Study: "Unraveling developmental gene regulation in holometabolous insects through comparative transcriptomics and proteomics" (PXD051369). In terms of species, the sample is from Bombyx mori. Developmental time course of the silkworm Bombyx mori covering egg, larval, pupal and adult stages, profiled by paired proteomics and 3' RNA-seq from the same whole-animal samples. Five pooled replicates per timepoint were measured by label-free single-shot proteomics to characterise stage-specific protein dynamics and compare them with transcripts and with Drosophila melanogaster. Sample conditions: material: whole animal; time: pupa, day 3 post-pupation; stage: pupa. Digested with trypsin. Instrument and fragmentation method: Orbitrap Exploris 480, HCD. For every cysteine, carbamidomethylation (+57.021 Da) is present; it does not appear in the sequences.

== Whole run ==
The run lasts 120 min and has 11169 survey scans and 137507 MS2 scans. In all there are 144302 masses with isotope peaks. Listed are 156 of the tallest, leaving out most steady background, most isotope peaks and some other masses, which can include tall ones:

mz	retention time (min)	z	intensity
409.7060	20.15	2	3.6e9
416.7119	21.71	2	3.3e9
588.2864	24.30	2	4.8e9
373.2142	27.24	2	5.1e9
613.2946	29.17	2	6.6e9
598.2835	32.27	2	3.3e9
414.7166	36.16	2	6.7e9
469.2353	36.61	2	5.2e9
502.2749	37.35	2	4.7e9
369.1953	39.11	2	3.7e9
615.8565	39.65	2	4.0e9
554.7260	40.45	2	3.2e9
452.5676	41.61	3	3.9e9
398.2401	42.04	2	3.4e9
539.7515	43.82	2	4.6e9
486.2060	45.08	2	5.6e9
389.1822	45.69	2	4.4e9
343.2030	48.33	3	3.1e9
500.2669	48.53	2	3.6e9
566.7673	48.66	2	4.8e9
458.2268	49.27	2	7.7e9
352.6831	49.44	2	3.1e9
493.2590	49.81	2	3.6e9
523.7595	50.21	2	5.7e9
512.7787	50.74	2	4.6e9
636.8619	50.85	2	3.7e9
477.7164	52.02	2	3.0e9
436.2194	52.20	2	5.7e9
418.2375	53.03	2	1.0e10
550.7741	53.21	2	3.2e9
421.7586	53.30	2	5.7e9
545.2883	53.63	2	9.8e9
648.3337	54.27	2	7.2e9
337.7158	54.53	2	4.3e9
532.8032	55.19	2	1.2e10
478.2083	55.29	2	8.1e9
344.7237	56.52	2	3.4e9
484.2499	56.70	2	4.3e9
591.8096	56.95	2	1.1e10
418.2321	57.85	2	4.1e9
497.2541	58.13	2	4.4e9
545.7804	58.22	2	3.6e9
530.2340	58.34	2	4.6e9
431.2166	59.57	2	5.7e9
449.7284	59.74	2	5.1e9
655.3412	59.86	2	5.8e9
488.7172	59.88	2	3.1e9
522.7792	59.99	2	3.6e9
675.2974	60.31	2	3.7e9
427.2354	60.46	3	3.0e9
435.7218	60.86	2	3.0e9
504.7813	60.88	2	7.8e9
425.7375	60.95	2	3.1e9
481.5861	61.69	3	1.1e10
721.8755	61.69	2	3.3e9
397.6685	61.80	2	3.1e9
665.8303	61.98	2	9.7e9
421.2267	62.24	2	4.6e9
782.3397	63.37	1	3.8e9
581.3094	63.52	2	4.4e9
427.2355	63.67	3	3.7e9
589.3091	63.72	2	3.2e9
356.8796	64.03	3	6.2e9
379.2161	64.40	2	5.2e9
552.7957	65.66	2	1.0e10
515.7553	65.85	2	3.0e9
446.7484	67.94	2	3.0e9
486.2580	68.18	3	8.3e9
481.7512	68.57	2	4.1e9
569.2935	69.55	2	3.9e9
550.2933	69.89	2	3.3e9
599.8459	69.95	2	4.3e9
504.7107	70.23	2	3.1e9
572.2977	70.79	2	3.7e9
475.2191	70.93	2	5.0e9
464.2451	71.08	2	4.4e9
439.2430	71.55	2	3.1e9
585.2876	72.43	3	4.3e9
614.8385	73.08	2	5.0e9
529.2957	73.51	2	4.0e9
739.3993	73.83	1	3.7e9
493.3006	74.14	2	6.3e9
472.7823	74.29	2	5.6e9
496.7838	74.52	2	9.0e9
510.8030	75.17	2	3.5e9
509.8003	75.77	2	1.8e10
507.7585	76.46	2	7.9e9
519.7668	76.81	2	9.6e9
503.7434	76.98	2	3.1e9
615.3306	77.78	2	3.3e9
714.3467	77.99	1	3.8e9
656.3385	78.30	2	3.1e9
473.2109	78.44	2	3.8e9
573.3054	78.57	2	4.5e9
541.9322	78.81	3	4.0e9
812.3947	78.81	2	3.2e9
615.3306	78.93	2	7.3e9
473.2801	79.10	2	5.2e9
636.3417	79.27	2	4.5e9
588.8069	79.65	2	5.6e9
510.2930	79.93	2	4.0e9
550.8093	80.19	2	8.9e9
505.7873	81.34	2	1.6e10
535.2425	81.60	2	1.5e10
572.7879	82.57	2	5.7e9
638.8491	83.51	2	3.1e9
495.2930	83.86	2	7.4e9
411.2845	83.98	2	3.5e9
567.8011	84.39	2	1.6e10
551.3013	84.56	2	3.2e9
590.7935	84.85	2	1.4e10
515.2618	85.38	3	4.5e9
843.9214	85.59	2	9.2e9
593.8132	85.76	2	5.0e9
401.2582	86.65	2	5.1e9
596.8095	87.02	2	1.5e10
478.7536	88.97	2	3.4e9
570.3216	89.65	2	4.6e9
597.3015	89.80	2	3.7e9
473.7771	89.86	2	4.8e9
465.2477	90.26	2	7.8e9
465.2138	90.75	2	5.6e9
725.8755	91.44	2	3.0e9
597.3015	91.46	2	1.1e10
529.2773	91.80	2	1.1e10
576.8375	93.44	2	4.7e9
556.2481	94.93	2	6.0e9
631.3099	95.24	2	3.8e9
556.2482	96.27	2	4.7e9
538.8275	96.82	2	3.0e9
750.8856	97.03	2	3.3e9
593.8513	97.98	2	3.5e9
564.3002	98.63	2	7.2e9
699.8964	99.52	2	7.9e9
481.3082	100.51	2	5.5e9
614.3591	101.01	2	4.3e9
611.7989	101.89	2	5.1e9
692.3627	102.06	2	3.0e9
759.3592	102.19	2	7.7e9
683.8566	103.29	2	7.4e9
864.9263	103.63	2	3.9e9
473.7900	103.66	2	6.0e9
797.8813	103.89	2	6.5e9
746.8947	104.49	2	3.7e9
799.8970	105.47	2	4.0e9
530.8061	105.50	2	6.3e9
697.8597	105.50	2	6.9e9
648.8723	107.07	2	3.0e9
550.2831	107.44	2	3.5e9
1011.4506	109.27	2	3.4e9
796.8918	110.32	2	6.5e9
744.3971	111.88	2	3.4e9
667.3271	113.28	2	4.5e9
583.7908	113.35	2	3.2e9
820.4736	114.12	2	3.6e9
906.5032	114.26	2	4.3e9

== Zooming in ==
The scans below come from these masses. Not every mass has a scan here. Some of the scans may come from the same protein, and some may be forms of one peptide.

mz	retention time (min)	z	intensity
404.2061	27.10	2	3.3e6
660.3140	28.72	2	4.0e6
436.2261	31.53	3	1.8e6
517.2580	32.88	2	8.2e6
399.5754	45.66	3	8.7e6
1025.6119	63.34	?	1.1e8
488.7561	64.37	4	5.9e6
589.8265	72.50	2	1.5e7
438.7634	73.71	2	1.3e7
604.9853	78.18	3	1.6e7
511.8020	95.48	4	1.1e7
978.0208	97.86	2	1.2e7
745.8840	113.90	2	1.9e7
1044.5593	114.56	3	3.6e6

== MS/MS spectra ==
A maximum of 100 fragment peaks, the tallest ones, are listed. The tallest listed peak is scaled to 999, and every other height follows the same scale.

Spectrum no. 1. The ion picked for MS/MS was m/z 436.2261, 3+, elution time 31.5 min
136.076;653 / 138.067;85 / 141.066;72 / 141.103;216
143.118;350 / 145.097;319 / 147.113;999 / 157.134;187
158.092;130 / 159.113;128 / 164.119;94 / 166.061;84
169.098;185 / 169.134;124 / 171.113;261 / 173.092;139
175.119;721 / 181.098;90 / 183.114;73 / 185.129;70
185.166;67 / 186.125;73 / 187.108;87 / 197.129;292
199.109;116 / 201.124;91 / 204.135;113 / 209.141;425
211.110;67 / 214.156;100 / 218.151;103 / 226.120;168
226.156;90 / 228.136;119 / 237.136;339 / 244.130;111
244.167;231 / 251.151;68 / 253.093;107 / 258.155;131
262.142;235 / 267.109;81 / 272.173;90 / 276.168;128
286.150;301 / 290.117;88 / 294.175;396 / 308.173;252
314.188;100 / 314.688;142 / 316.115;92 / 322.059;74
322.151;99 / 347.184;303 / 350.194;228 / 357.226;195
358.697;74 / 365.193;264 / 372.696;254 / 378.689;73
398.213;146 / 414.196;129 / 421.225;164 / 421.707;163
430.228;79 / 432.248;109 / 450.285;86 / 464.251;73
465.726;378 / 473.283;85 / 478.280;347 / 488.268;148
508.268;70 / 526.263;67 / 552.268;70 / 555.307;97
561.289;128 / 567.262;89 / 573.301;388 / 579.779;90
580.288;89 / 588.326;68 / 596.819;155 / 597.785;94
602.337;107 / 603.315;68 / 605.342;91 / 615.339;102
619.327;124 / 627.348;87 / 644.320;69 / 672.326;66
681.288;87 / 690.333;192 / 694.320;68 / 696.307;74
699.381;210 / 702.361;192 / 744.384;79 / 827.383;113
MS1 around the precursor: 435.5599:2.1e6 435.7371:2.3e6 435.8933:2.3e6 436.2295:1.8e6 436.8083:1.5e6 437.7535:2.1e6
Identified fragments:
- y1, 147.11
- y2, 262.14
- y4, 432.25
- y5, 561.29
- y6, 690.33
- y7, 827.38
- y7^2, 414.20
- b2, 237.14
- b3, 365.19
- b4, 478.28
- b5, 615.34
- b5^2, 308.17
- b6, 744.38
- b6^2, 372.70
- b8^2, 465.73
- b10^2, 579.78
- y2-H2O, 244.13
- y6-H2O, 672.33
- y9-NH3^2, 526.26
- b3-H2O, 347.18
- a2, 209.14
- a4, 450.29
- internal-EEG, 316.12
Possible peptides:
* HVQIHEEGLDK selected as M+2 [99%]
Protein: Queuosine 5'-phosphate N-glycosylase/hydrolase (A0A8R2G9E2)

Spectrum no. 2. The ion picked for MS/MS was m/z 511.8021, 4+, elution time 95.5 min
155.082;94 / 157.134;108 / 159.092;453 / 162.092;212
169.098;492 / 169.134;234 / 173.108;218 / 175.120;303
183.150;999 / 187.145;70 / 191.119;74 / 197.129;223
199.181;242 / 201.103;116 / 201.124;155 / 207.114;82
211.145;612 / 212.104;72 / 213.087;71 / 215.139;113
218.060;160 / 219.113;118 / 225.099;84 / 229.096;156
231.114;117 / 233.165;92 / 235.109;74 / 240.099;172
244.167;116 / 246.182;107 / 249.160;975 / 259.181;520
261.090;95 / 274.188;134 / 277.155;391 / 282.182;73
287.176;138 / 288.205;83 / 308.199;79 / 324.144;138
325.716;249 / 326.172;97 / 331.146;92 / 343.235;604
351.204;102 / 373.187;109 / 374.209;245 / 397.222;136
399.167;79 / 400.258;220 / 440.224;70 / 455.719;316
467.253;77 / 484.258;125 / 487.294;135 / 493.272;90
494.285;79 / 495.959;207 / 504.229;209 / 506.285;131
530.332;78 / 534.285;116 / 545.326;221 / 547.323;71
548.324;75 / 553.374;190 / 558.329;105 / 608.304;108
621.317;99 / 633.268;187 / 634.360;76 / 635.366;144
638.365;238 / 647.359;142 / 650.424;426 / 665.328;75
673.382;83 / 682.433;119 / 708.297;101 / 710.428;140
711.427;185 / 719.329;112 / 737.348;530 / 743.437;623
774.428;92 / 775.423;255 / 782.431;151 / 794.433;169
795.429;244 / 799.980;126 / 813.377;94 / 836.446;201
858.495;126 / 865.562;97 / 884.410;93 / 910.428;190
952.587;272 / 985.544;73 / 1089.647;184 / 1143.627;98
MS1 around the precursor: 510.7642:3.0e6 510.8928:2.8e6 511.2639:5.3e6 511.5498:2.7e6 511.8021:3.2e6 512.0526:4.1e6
Identified fragments:
- y2, 246.18
- y3, 343.24
- y5, 553.37
- y6, 650.42
- y6^2, 325.72
- y8, 865.56
- y9, 952.59
- y10, 1089.65
- y10^2, 545.33
- y11^2, 638.37
- y13^2, 743.44
- y13^3, 495.96
- y14^2, 799.98
- b2, 169.10
- b3, 282.18
- b5, 558.33
- b14^2, 794.43
- a5, 530.33
- internal-PPL, 308.20
- internal-PIY, 374.21
- internal-PLW, 397.22
- internal-HSSK, 440.22
- internal-PIYL, 487.29
- internal-PLWH, 534.29
- internal-PLWHS, 621.32
- W immonium, 159.09
Possible peptides:
* APIYLPLWHSSKPPLPVK selected as M+1 [99%]
Protein: TNase-like domain-containing protein (101741756, A0A8R1WKQ1)

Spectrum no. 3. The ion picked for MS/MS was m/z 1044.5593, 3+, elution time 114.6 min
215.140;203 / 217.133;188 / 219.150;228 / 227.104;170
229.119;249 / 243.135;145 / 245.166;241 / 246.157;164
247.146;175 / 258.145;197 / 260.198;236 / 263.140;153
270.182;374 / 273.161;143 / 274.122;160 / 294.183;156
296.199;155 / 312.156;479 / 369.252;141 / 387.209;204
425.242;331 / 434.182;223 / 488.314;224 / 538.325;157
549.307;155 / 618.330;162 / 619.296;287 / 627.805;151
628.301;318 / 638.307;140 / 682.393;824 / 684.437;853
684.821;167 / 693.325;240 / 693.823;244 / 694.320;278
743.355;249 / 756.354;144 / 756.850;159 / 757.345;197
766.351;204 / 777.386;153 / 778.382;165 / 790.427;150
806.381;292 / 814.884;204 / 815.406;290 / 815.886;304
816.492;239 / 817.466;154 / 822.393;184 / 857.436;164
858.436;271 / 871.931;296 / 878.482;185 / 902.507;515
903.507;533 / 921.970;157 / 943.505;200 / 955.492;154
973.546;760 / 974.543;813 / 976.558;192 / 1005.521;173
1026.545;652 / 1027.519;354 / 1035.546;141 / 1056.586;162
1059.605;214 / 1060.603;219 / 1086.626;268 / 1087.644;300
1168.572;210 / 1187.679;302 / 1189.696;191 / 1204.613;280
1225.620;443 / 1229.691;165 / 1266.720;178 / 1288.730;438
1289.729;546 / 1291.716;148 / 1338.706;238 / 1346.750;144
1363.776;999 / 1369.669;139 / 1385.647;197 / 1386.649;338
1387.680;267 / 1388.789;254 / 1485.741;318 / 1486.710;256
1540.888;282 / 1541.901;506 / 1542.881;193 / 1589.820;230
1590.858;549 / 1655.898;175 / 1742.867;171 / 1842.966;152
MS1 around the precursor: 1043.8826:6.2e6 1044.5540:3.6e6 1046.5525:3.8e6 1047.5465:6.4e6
Identified fragments:
- y2, 260.20
- y4, 488.31
- y6, 684.44
- y8, 902.51
- y9, 973.55
- y10, 1086.63
- y11, 1187.68
- y12, 1288.73
- b3, 312.16
- b12^2, 627.81
- b13, 1385.65
- b13^2, 693.33
- b16^2, 814.88
- y15-NH3, 1540.89
- b27-H2O^2, 1369.67
- b12^2 isotope, 628.30
- b13^2 isotope, 693.82
- b13^2 2nd isotope, 694.32
- y8 isotope, 903.51
- y9 isotope, 974.54
- y12 isotope, 1289.73
- b13 isotope, 1386.65
- y15-NH3 isotope, 1541.90
Possible peptides:
* VPDGVALHFCASMVSGLVTTIASMPVDIIK selected as M+3 [90%]
Protein: Mitochondrial 2-oxoglutarate/malate carrier protein (101740913, A0A8R2AL72)

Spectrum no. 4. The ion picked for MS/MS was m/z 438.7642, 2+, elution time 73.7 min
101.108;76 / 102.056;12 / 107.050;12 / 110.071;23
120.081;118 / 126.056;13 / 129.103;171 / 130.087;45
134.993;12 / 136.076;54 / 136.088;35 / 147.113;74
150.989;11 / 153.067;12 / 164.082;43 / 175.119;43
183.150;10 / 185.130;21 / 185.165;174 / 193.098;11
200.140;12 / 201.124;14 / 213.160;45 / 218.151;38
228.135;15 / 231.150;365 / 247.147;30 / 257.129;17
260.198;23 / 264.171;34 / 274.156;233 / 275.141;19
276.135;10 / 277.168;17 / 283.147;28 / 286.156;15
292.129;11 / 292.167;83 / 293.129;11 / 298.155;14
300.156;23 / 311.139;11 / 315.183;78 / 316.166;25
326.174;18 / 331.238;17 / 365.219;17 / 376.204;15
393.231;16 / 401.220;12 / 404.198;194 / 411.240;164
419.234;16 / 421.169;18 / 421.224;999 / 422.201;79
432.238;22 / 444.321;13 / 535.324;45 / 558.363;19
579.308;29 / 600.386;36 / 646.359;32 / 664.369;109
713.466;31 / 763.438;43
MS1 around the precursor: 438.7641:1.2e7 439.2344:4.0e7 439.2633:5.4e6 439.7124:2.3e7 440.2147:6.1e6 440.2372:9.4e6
Identified fragments:
- y1, 147.11
- y2, 218.15
- y3, 365.22
- y5, 535.32
- y6, 664.37
- y7, 763.44
- b2, 213.16
- y1-H2O, 129.10
- y1-NH3, 130.09
- y2-H2O, 200.14
- y2-NH3, 201.12
- y6-H2O, 646.36
- a2, 185.17
- K immonium, 101.11
- E immonium, 102.06
- F immonium, 120.08
Possible peptides:
* LVELGFAK [95%]
Protein: TNase-like domain-containing protein (101741756, A0A8R1WKQ1)

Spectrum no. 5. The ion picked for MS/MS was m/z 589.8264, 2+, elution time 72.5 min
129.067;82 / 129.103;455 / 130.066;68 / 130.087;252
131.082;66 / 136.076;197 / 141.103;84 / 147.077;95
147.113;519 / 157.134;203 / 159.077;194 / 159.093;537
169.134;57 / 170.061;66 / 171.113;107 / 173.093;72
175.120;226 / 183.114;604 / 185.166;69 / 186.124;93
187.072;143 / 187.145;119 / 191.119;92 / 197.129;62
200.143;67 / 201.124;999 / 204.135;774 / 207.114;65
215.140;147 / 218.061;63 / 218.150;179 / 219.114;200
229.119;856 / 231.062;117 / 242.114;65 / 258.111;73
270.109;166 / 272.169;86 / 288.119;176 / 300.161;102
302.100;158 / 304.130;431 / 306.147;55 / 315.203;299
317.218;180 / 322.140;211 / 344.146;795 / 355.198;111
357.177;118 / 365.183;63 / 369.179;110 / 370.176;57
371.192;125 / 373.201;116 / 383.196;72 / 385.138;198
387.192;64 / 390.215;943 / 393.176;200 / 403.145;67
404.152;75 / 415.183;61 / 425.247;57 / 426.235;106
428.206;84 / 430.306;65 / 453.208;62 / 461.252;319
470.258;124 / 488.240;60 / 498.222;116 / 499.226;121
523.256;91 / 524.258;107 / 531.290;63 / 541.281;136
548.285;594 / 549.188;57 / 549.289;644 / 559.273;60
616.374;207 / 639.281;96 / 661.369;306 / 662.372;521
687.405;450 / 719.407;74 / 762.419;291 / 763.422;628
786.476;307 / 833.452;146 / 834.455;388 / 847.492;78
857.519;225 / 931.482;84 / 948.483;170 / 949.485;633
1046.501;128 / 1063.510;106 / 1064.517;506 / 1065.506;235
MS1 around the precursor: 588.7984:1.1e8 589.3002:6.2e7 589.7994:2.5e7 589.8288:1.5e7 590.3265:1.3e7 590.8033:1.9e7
Identified fragments:
- y1, 147.11
- y2, 218.15
- y3, 317.22
- y4, 430.31
- y6, 616.37
- y7, 687.41
- y8, 786.48
- y9, 857.52
- b3, 322.14
- b4, 393.18
- y1-H2O, 129.10
- y1-NH3, 130.09
- y2-NH3, 201.12
- b3-H2O, 304.13
- a2, 147.08
- a4, 365.18
- internal-AGE, 258.11
- internal-SFA, 306.15
- internal-VAGE, 357.18
- internal-AGEI, 371.19
Possible peptides:
* SSFAVAGEIVAK [99%]
Protein: Mitochondrial 2-oxoglutarate/malate carrier protein (101740913, A0A8R2AL72)
Likely co-fragmented peptide: LDDATLSAWGK/2 at m/z 588.80, with y2 204.14, b2 229.12, b3 344.15, y3 390.22, b4 415.18, y4 461.25, y5 548.29, y6 661.37, y7 762.42, y8 833.45, y9 948.48, y10 1063.51

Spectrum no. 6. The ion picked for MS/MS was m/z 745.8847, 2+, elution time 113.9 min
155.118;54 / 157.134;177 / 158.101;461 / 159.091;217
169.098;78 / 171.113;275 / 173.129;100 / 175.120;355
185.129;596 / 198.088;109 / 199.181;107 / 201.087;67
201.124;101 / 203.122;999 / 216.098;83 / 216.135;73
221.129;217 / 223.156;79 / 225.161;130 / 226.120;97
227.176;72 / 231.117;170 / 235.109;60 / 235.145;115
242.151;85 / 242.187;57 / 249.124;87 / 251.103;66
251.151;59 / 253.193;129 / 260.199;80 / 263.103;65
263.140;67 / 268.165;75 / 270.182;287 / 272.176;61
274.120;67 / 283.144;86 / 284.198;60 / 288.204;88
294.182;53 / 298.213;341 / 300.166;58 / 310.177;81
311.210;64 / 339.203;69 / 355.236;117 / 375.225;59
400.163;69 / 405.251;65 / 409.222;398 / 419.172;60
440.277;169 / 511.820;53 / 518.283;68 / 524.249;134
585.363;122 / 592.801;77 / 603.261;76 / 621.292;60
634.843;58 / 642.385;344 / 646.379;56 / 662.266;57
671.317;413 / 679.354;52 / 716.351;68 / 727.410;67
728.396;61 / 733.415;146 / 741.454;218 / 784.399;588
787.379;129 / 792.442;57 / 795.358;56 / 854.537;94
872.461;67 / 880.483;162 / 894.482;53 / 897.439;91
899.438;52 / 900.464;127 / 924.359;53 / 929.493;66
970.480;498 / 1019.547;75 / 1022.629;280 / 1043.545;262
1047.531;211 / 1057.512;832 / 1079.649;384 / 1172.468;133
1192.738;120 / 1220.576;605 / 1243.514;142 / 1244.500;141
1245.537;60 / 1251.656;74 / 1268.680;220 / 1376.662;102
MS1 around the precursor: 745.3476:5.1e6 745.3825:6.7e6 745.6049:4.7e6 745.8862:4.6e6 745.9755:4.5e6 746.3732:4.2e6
Identified fragments:
- y1, 175.12
- y3, 409.22
- y4, 524.25
- y5, 671.32
- y6, 784.40
- y7, 970.48
- y8, 1057.51
- y9, 1220.58
- y11, 1376.66
- b2, 171.11
- b3, 270.18
- a3, 242.19
- W immonium, 159.09
Possible peptides:
* LGVYSWLFDAYR selected as M+1 [90%]
Protein: Mitochondrial 2-oxoglutarate/malate carrier protein (101740913, A0A8R2AL72)

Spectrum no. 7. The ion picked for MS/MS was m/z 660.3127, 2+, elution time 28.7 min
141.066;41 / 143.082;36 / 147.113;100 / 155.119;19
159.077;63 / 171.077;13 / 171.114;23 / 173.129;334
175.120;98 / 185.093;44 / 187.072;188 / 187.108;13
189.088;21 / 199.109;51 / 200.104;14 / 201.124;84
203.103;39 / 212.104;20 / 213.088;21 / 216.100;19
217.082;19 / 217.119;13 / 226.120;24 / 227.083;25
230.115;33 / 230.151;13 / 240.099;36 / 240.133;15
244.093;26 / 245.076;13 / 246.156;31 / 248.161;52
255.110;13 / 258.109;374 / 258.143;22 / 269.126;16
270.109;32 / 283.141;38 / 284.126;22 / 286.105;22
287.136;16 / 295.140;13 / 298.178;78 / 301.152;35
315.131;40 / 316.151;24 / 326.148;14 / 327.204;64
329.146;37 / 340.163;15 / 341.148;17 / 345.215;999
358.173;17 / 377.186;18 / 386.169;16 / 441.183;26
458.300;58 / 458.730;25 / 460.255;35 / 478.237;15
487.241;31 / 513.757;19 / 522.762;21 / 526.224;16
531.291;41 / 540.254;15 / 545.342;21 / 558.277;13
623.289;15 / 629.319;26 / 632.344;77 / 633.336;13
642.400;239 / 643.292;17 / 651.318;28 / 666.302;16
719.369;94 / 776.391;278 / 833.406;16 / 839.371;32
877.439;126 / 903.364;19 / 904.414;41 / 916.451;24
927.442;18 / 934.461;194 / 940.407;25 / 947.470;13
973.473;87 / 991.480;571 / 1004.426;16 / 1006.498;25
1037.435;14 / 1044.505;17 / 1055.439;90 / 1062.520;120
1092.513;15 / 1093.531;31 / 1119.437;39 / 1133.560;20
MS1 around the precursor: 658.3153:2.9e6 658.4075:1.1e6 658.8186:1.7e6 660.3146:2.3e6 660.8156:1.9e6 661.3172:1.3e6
Identified fragments:
- y1, 175.12
- y2, 246.16
- y4, 460.26
- y5, 531.29
- y6, 632.34
- y7, 719.37
- y8, 776.39
- y9, 877.44
- y10, 934.46
- y11, 991.48
- y12, 1062.52
- y13, 1133.56
- b2, 187.07
- b3, 258.11
- b4, 329.15
- b5, 386.17
- y10-H2O, 916.45
- y10-H2O^2, 458.73
- y11-H2O, 973.47
- y11-H2O^2, 487.24
- y12-H2O, 1044.51
- y12-H2O^2, 522.76
- y13-H2O^2, 558.28
- b3-H2O, 240.10
- b7-H2O, 526.22
- a2, 159.08
- a3, 230.12
- a4, 301.15
- a5, 358.17
- internal-AA, 143.08
- internal-ST-H2O, 171.08
- internal-VA, 171.11
- internal-ST, 189.09
- internal-AAG, 200.10
- internal-GGT, 216.10
- internal-AGGT, 287.14
- internal-DAAG, 315.13
Possible peptides:
* ADAAGGTGSTADVAR [99%]
Protein: non-specific serine/threonine protein kinase (A0A8R2M6W2)

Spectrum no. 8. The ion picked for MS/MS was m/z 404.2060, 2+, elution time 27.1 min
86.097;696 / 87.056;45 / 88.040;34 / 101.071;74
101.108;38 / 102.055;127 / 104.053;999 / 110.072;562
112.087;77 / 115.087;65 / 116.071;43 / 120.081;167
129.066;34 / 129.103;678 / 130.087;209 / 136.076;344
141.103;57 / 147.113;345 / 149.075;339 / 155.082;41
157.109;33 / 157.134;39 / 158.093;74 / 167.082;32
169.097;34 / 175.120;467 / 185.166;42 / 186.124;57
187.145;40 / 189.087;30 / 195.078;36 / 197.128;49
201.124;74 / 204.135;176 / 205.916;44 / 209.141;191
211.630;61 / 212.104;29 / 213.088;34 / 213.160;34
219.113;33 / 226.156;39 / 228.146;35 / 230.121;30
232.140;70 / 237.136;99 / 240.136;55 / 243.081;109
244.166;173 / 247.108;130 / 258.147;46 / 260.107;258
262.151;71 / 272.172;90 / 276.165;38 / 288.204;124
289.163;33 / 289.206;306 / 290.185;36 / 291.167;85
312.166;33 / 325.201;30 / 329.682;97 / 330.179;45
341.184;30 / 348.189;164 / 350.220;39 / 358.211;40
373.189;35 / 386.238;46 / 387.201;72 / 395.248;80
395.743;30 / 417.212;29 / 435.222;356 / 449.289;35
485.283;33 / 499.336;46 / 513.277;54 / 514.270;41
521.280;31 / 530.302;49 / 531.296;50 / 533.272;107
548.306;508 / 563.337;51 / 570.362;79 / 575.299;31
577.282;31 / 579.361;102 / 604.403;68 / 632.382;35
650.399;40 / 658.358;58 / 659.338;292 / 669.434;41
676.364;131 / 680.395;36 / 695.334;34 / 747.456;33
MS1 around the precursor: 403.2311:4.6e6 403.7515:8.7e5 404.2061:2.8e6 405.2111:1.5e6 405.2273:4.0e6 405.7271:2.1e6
Identified fragments:
- y1, 147.11
- y2, 204.14
- y3, 291.17
- y4, 348.19
- y5, 435.22
- y6, 548.31
- y7, 676.36
- b2, 260.11
- b3, 373.19
- y1-H2O, 129.10
- y1-NH3, 130.09
- y2-H2O, 186.12
- y4-H2O, 330.18
- y5-H2O, 417.21
- y7-H2O, 658.36
- y7-NH3, 659.34
- y7-H2O^2, 329.68
- b2-NH3, 243.08
- internal-LS, 201.12
- internal-LSG-H2O, 240.14
- internal-LSG, 258.15
- L/I immonium, 86.10
- Q immonium, 101.07
- K immonium, 101.11
- M immonium, 104.05
Possible peptides:
* MQLSGSGK [99%]
Protein: Mitochondrial 2-oxoglutarate/malate carrier protein (101740913, A0A8R2AL72)

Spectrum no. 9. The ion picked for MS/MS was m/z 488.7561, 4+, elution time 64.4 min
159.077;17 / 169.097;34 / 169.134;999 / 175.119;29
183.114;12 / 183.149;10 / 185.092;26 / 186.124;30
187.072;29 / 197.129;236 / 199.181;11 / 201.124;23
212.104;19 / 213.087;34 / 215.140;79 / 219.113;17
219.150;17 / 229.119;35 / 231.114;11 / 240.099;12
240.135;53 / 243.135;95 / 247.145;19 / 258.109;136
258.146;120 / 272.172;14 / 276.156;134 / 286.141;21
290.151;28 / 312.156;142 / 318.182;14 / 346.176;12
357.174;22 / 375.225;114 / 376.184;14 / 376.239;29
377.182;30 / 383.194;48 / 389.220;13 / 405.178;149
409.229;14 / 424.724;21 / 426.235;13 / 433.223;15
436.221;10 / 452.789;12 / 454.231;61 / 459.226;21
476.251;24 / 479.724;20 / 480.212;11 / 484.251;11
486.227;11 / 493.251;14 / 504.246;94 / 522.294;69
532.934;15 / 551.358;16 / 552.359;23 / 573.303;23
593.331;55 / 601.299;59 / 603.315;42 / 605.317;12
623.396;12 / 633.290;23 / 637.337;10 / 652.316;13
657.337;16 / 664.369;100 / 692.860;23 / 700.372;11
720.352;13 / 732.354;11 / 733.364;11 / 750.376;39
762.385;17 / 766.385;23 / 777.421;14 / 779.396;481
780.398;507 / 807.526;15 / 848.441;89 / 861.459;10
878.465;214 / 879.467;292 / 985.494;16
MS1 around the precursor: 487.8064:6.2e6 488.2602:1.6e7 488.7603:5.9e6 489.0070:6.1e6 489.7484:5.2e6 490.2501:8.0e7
Identified fragments:
- y1, 175.12
- y2, 272.17
- y3, 409.23
- y5, 637.34
- y7, 848.44
- y7^2, 424.72
- y8, 985.49
- y8^2, 493.25
- y12^2, 657.34
- y13^2, 692.86
- y14^2, 750.38
- y15^3, 532.93
- b2, 243.14
- y6-H2O, 733.36
- b8-H2O, 779.40
- a2, 215.14
- precursor-H2O^4, 484.25
Possible peptides:
* LEIPDAGTGIHPNVEHPR [99%]
Protein: Queuosine 5'-phosphate N-glycosylase/hydrolase (A0A8R2G9E2)

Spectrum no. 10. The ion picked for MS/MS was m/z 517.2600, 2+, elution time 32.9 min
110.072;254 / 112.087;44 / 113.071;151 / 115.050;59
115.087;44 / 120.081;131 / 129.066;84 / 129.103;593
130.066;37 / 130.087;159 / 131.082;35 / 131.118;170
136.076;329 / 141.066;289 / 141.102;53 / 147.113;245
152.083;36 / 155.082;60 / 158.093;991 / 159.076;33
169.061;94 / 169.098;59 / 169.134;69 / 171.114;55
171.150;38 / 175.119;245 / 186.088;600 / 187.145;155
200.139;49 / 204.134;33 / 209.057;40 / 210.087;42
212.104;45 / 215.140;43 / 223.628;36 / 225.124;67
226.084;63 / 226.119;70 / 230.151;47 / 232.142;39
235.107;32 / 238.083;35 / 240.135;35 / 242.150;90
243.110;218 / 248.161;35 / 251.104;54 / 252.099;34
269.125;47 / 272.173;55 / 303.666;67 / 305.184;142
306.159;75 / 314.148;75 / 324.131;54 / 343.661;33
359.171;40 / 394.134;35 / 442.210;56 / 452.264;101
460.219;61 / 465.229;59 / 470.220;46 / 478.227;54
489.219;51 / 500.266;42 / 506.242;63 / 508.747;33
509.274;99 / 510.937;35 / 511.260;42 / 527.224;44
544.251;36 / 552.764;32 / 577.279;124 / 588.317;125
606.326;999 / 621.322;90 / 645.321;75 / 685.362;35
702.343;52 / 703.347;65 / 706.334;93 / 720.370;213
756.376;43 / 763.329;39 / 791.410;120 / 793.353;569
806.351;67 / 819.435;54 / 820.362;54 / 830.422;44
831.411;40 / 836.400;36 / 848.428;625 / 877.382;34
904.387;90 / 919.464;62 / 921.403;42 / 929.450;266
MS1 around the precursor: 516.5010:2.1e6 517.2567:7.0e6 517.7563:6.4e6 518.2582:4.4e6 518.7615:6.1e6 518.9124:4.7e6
Identified fragments:
- y1, 147.11
- y2, 248.16
- y3, 305.18
- y5, 509.27
- y6, 606.33
- y6^2, 303.67
- y7, 720.37
- y8, 791.41
- y9, 848.43
- y10, 919.46
- b2, 186.09
- b3, 243.11
- b4, 314.15
- y1-H2O, 129.10
- y1-NH3, 130.09
- y2-H2O, 230.15
- y6-H2O, 588.32
- y7-NH3, 703.35
- y9-H2O, 830.42
- b2-NH3, 169.06
- b3-NH3, 226.08
- a2, 158.09
- precursor-NH3^2, 508.75
- internal-AG, 129.07
- internal-GT-CO, 131.08
- internal-GT-H2O, 141.07
- internal-PG, 155.08
- internal-GT, 159.08
- internal-NP, 212.10
- internal-NPG, 269.13
- internal-PGFG, 359.17
- internal-PGFGT, 460.22
- F immonium, 120.08
Possible peptides:
* NAGANPGFGTK [99%]
Protein: Mitochondrial 2-oxoglutarate/malate carrier protein (101740913, A0A8R2AL72)

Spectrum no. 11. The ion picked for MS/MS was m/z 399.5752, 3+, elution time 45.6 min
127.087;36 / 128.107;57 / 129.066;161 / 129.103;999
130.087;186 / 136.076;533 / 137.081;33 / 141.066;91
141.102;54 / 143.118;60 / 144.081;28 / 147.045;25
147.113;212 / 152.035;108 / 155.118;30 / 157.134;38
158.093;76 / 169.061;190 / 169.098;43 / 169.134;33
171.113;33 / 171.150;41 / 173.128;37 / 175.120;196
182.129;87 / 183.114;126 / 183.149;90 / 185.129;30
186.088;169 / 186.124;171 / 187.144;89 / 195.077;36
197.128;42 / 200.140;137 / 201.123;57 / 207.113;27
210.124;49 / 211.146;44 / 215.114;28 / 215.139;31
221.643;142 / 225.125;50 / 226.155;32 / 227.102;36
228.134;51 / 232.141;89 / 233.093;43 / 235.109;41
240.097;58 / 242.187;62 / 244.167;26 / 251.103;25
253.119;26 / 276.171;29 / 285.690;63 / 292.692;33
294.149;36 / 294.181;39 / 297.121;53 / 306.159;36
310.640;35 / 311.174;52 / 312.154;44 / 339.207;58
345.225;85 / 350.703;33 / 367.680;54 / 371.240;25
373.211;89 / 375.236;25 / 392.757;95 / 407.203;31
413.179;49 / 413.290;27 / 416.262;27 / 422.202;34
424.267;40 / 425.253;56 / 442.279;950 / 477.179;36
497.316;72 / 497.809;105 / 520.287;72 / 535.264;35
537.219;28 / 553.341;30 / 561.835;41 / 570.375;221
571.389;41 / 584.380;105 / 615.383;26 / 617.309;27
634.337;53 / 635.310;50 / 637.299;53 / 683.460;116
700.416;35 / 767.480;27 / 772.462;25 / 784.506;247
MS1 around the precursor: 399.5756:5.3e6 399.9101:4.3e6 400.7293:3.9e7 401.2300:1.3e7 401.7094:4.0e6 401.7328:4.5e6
Identified fragments:
- y1, 175.12
- y2, 232.14
- y3, 345.23
- y4, 442.28
- y4^2, 221.64
- y5, 570.38
- y5^2, 285.69
- y6, 683.46
- y7, 784.51
- y7^2, 392.76
- b2, 186.09
- y2-NH3, 215.11
- y4-H2O, 424.27
- y4-NH3, 425.25
- y7-NH3, 767.48
- y9-H2O^2, 497.32
- y9-NH3^2, 497.81
- y10-NH3^2, 561.84
- b2-NH3, 169.06
- b3-NH3, 297.12
- a2, 158.09
Possible peptides:
* GQQVTLKPIGR [99%]
Protein: TNase-like domain-containing protein (101741756, A0A8R1WKQ1)

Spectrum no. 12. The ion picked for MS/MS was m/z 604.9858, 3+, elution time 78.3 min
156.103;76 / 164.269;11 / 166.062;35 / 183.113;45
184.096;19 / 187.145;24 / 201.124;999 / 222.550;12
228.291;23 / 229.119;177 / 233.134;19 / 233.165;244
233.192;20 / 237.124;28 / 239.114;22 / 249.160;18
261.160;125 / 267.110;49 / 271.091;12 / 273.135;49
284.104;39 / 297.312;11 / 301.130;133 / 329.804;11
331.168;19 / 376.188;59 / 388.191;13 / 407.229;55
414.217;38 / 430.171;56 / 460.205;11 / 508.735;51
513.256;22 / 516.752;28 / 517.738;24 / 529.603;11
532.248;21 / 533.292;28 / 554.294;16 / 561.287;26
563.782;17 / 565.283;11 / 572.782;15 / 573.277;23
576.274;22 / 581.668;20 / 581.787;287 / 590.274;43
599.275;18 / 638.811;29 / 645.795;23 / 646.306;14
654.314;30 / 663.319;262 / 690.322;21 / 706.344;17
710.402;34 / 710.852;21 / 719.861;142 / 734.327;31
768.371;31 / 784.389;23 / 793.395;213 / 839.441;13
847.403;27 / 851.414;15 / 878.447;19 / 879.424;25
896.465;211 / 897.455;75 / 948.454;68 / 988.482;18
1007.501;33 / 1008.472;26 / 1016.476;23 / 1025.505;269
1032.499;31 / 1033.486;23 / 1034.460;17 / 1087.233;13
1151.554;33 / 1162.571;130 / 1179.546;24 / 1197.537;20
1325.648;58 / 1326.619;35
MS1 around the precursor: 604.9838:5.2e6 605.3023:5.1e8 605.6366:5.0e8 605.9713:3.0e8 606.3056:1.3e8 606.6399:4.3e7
Identified fragments: nothing assigned
Possible peptides: unassigned
Some peaks fit a peptide that may have been co-isolated: DIFIYHEGERFPYK/3 at m/z 605.30, with b2 229.12, b3 376.19, y3 407.23, y4 554.29, y5 710.40, y6 839.44, y7 896.47, y8 1025.51, y9 1162.57

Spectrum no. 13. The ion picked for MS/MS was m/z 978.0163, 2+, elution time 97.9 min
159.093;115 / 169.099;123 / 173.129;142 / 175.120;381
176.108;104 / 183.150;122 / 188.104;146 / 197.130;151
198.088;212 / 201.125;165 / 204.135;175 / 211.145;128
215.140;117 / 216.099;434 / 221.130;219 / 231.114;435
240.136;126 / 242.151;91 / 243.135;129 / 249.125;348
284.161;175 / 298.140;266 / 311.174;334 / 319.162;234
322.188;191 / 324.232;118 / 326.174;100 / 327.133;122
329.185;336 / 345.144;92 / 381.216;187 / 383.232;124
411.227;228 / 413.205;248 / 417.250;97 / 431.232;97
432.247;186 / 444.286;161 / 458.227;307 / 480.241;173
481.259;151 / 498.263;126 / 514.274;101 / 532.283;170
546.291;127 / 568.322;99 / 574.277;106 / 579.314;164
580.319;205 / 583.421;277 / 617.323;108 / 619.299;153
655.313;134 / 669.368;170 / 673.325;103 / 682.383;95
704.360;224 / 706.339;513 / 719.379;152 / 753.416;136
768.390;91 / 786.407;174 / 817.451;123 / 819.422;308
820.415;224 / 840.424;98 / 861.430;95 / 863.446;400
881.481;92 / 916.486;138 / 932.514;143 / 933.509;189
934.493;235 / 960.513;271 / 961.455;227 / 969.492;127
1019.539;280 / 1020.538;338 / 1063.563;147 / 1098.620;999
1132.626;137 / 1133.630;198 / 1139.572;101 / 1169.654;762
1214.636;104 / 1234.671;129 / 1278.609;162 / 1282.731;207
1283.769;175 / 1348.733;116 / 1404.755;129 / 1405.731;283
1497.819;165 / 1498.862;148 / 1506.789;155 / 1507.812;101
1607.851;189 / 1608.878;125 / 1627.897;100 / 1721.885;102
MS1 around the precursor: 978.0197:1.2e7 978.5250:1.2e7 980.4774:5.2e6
Identified fragments:
- y4, 417.25
- y5, 546.29
- y6, 617.32
- y7, 704.36
- y8, 817.45
- y11, 1098.62
- y12, 1169.65
- y13, 1282.73
- y15, 1497.82
- b2, 216.10
- b3, 329.19
- b4, 458.23
- b6, 673.33
- b7, 786.41
- y2-NH3, 201.13
- y16-H2O, 1608.88
- b2-H2O, 198.09
- b3-H2O, 311.17
- b6-H2O, 655.31
- b7-H2O, 768.39
- b8-NH3, 840.42
- b12-NH3, 1234.67
- a2, 188.10
- internal-APA, 240.14
- internal-ESQ-H2O, 327.13
- internal-ESQ, 345.14
Possible peptides:
* NTIESQIAPALLSAEAQAK [90%]
Protein: TNase-like domain-containing protein (101741756, A0A8R1WKQ1)

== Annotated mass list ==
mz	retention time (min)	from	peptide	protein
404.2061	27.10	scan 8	MQLSGSGK	Mitochondrial 2-oxoglutarate/malate carrier protein (A0A8R2AL72)
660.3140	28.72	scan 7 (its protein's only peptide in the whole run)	ADAAGGTGSTADVAR	non-specific serine/threonine protein kinase (A0A8R2M6W2) (rests on one peptide)
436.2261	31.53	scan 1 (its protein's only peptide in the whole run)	HVQIHEEGLDK selected as M+2	Queuosine 5'-phosphate N-glycosylase/hydrolase (A0A8R2G9E2) (rests on one peptide)
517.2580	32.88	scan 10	NAGANPGFGTK	Mitochondrial 2-oxoglutarate/malate carrier protein (A0A8R2AL72)
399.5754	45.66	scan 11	GQQVTLKPIGR	TNase-like domain-containing protein (A0A8R1WKQ1)
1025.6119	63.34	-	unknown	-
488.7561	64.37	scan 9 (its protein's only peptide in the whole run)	LEIPDAGTGIHPNVEHPR	Queuosine 5'-phosphate N-glycosylase/hydrolase (A0A8R2G9E2) (rests on one peptide)
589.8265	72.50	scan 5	SSFAVAGEIVAK	Mitochondrial 2-oxoglutarate/malate carrier protein (A0A8R2AL72)
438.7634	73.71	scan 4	LVELGFAK	TNase-like domain-containing protein (A0A8R1WKQ1)
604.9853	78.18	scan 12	unknown	-
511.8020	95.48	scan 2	APIYLPLWHSSKPPLPVK selected as M+1	TNase-like domain-containing protein (A0A8R1WKQ1)
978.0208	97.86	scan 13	NTIESQIAPALLSAEAQAK	TNase-like domain-containing protein (A0A8R1WKQ1)
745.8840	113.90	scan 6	LGVYSWLFDAYR selected as M+1	Mitochondrial 2-oxoglutarate/malate carrier protein (A0A8R2AL72)
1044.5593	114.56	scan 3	VPDGVALHFCASMVSGLVTTIASMPVDIIK selected as M+3	Mitochondrial 2-oxoglutarate/malate carrier protein (A0A8R2AL72)

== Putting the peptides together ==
- Scans 1 and 9: 2 peptides of Queuosine 5'-phosphate N-glycosylase/hydrolase (A0A8R2G9E2). These scans cover residues 22-32 and 46-63 of its 336 residues.
- Scans 2, 4, 11 and 13: 4 peptides of TNase-like domain-containing protein (101741756, A0A8R1WKQ1). These scans cover residues 85-102, 123-133, 163-170 and 180-198 of its 270 residues.
- Scans 3, 5, 6, 8 and 10: 5 peptides of Mitochondrial 2-oxoglutarate/malate carrier protein (101740913, A0A8R2AL72). These scans cover residues 44-63, 88-99, 102-112 and 203-232 of its 293 residues.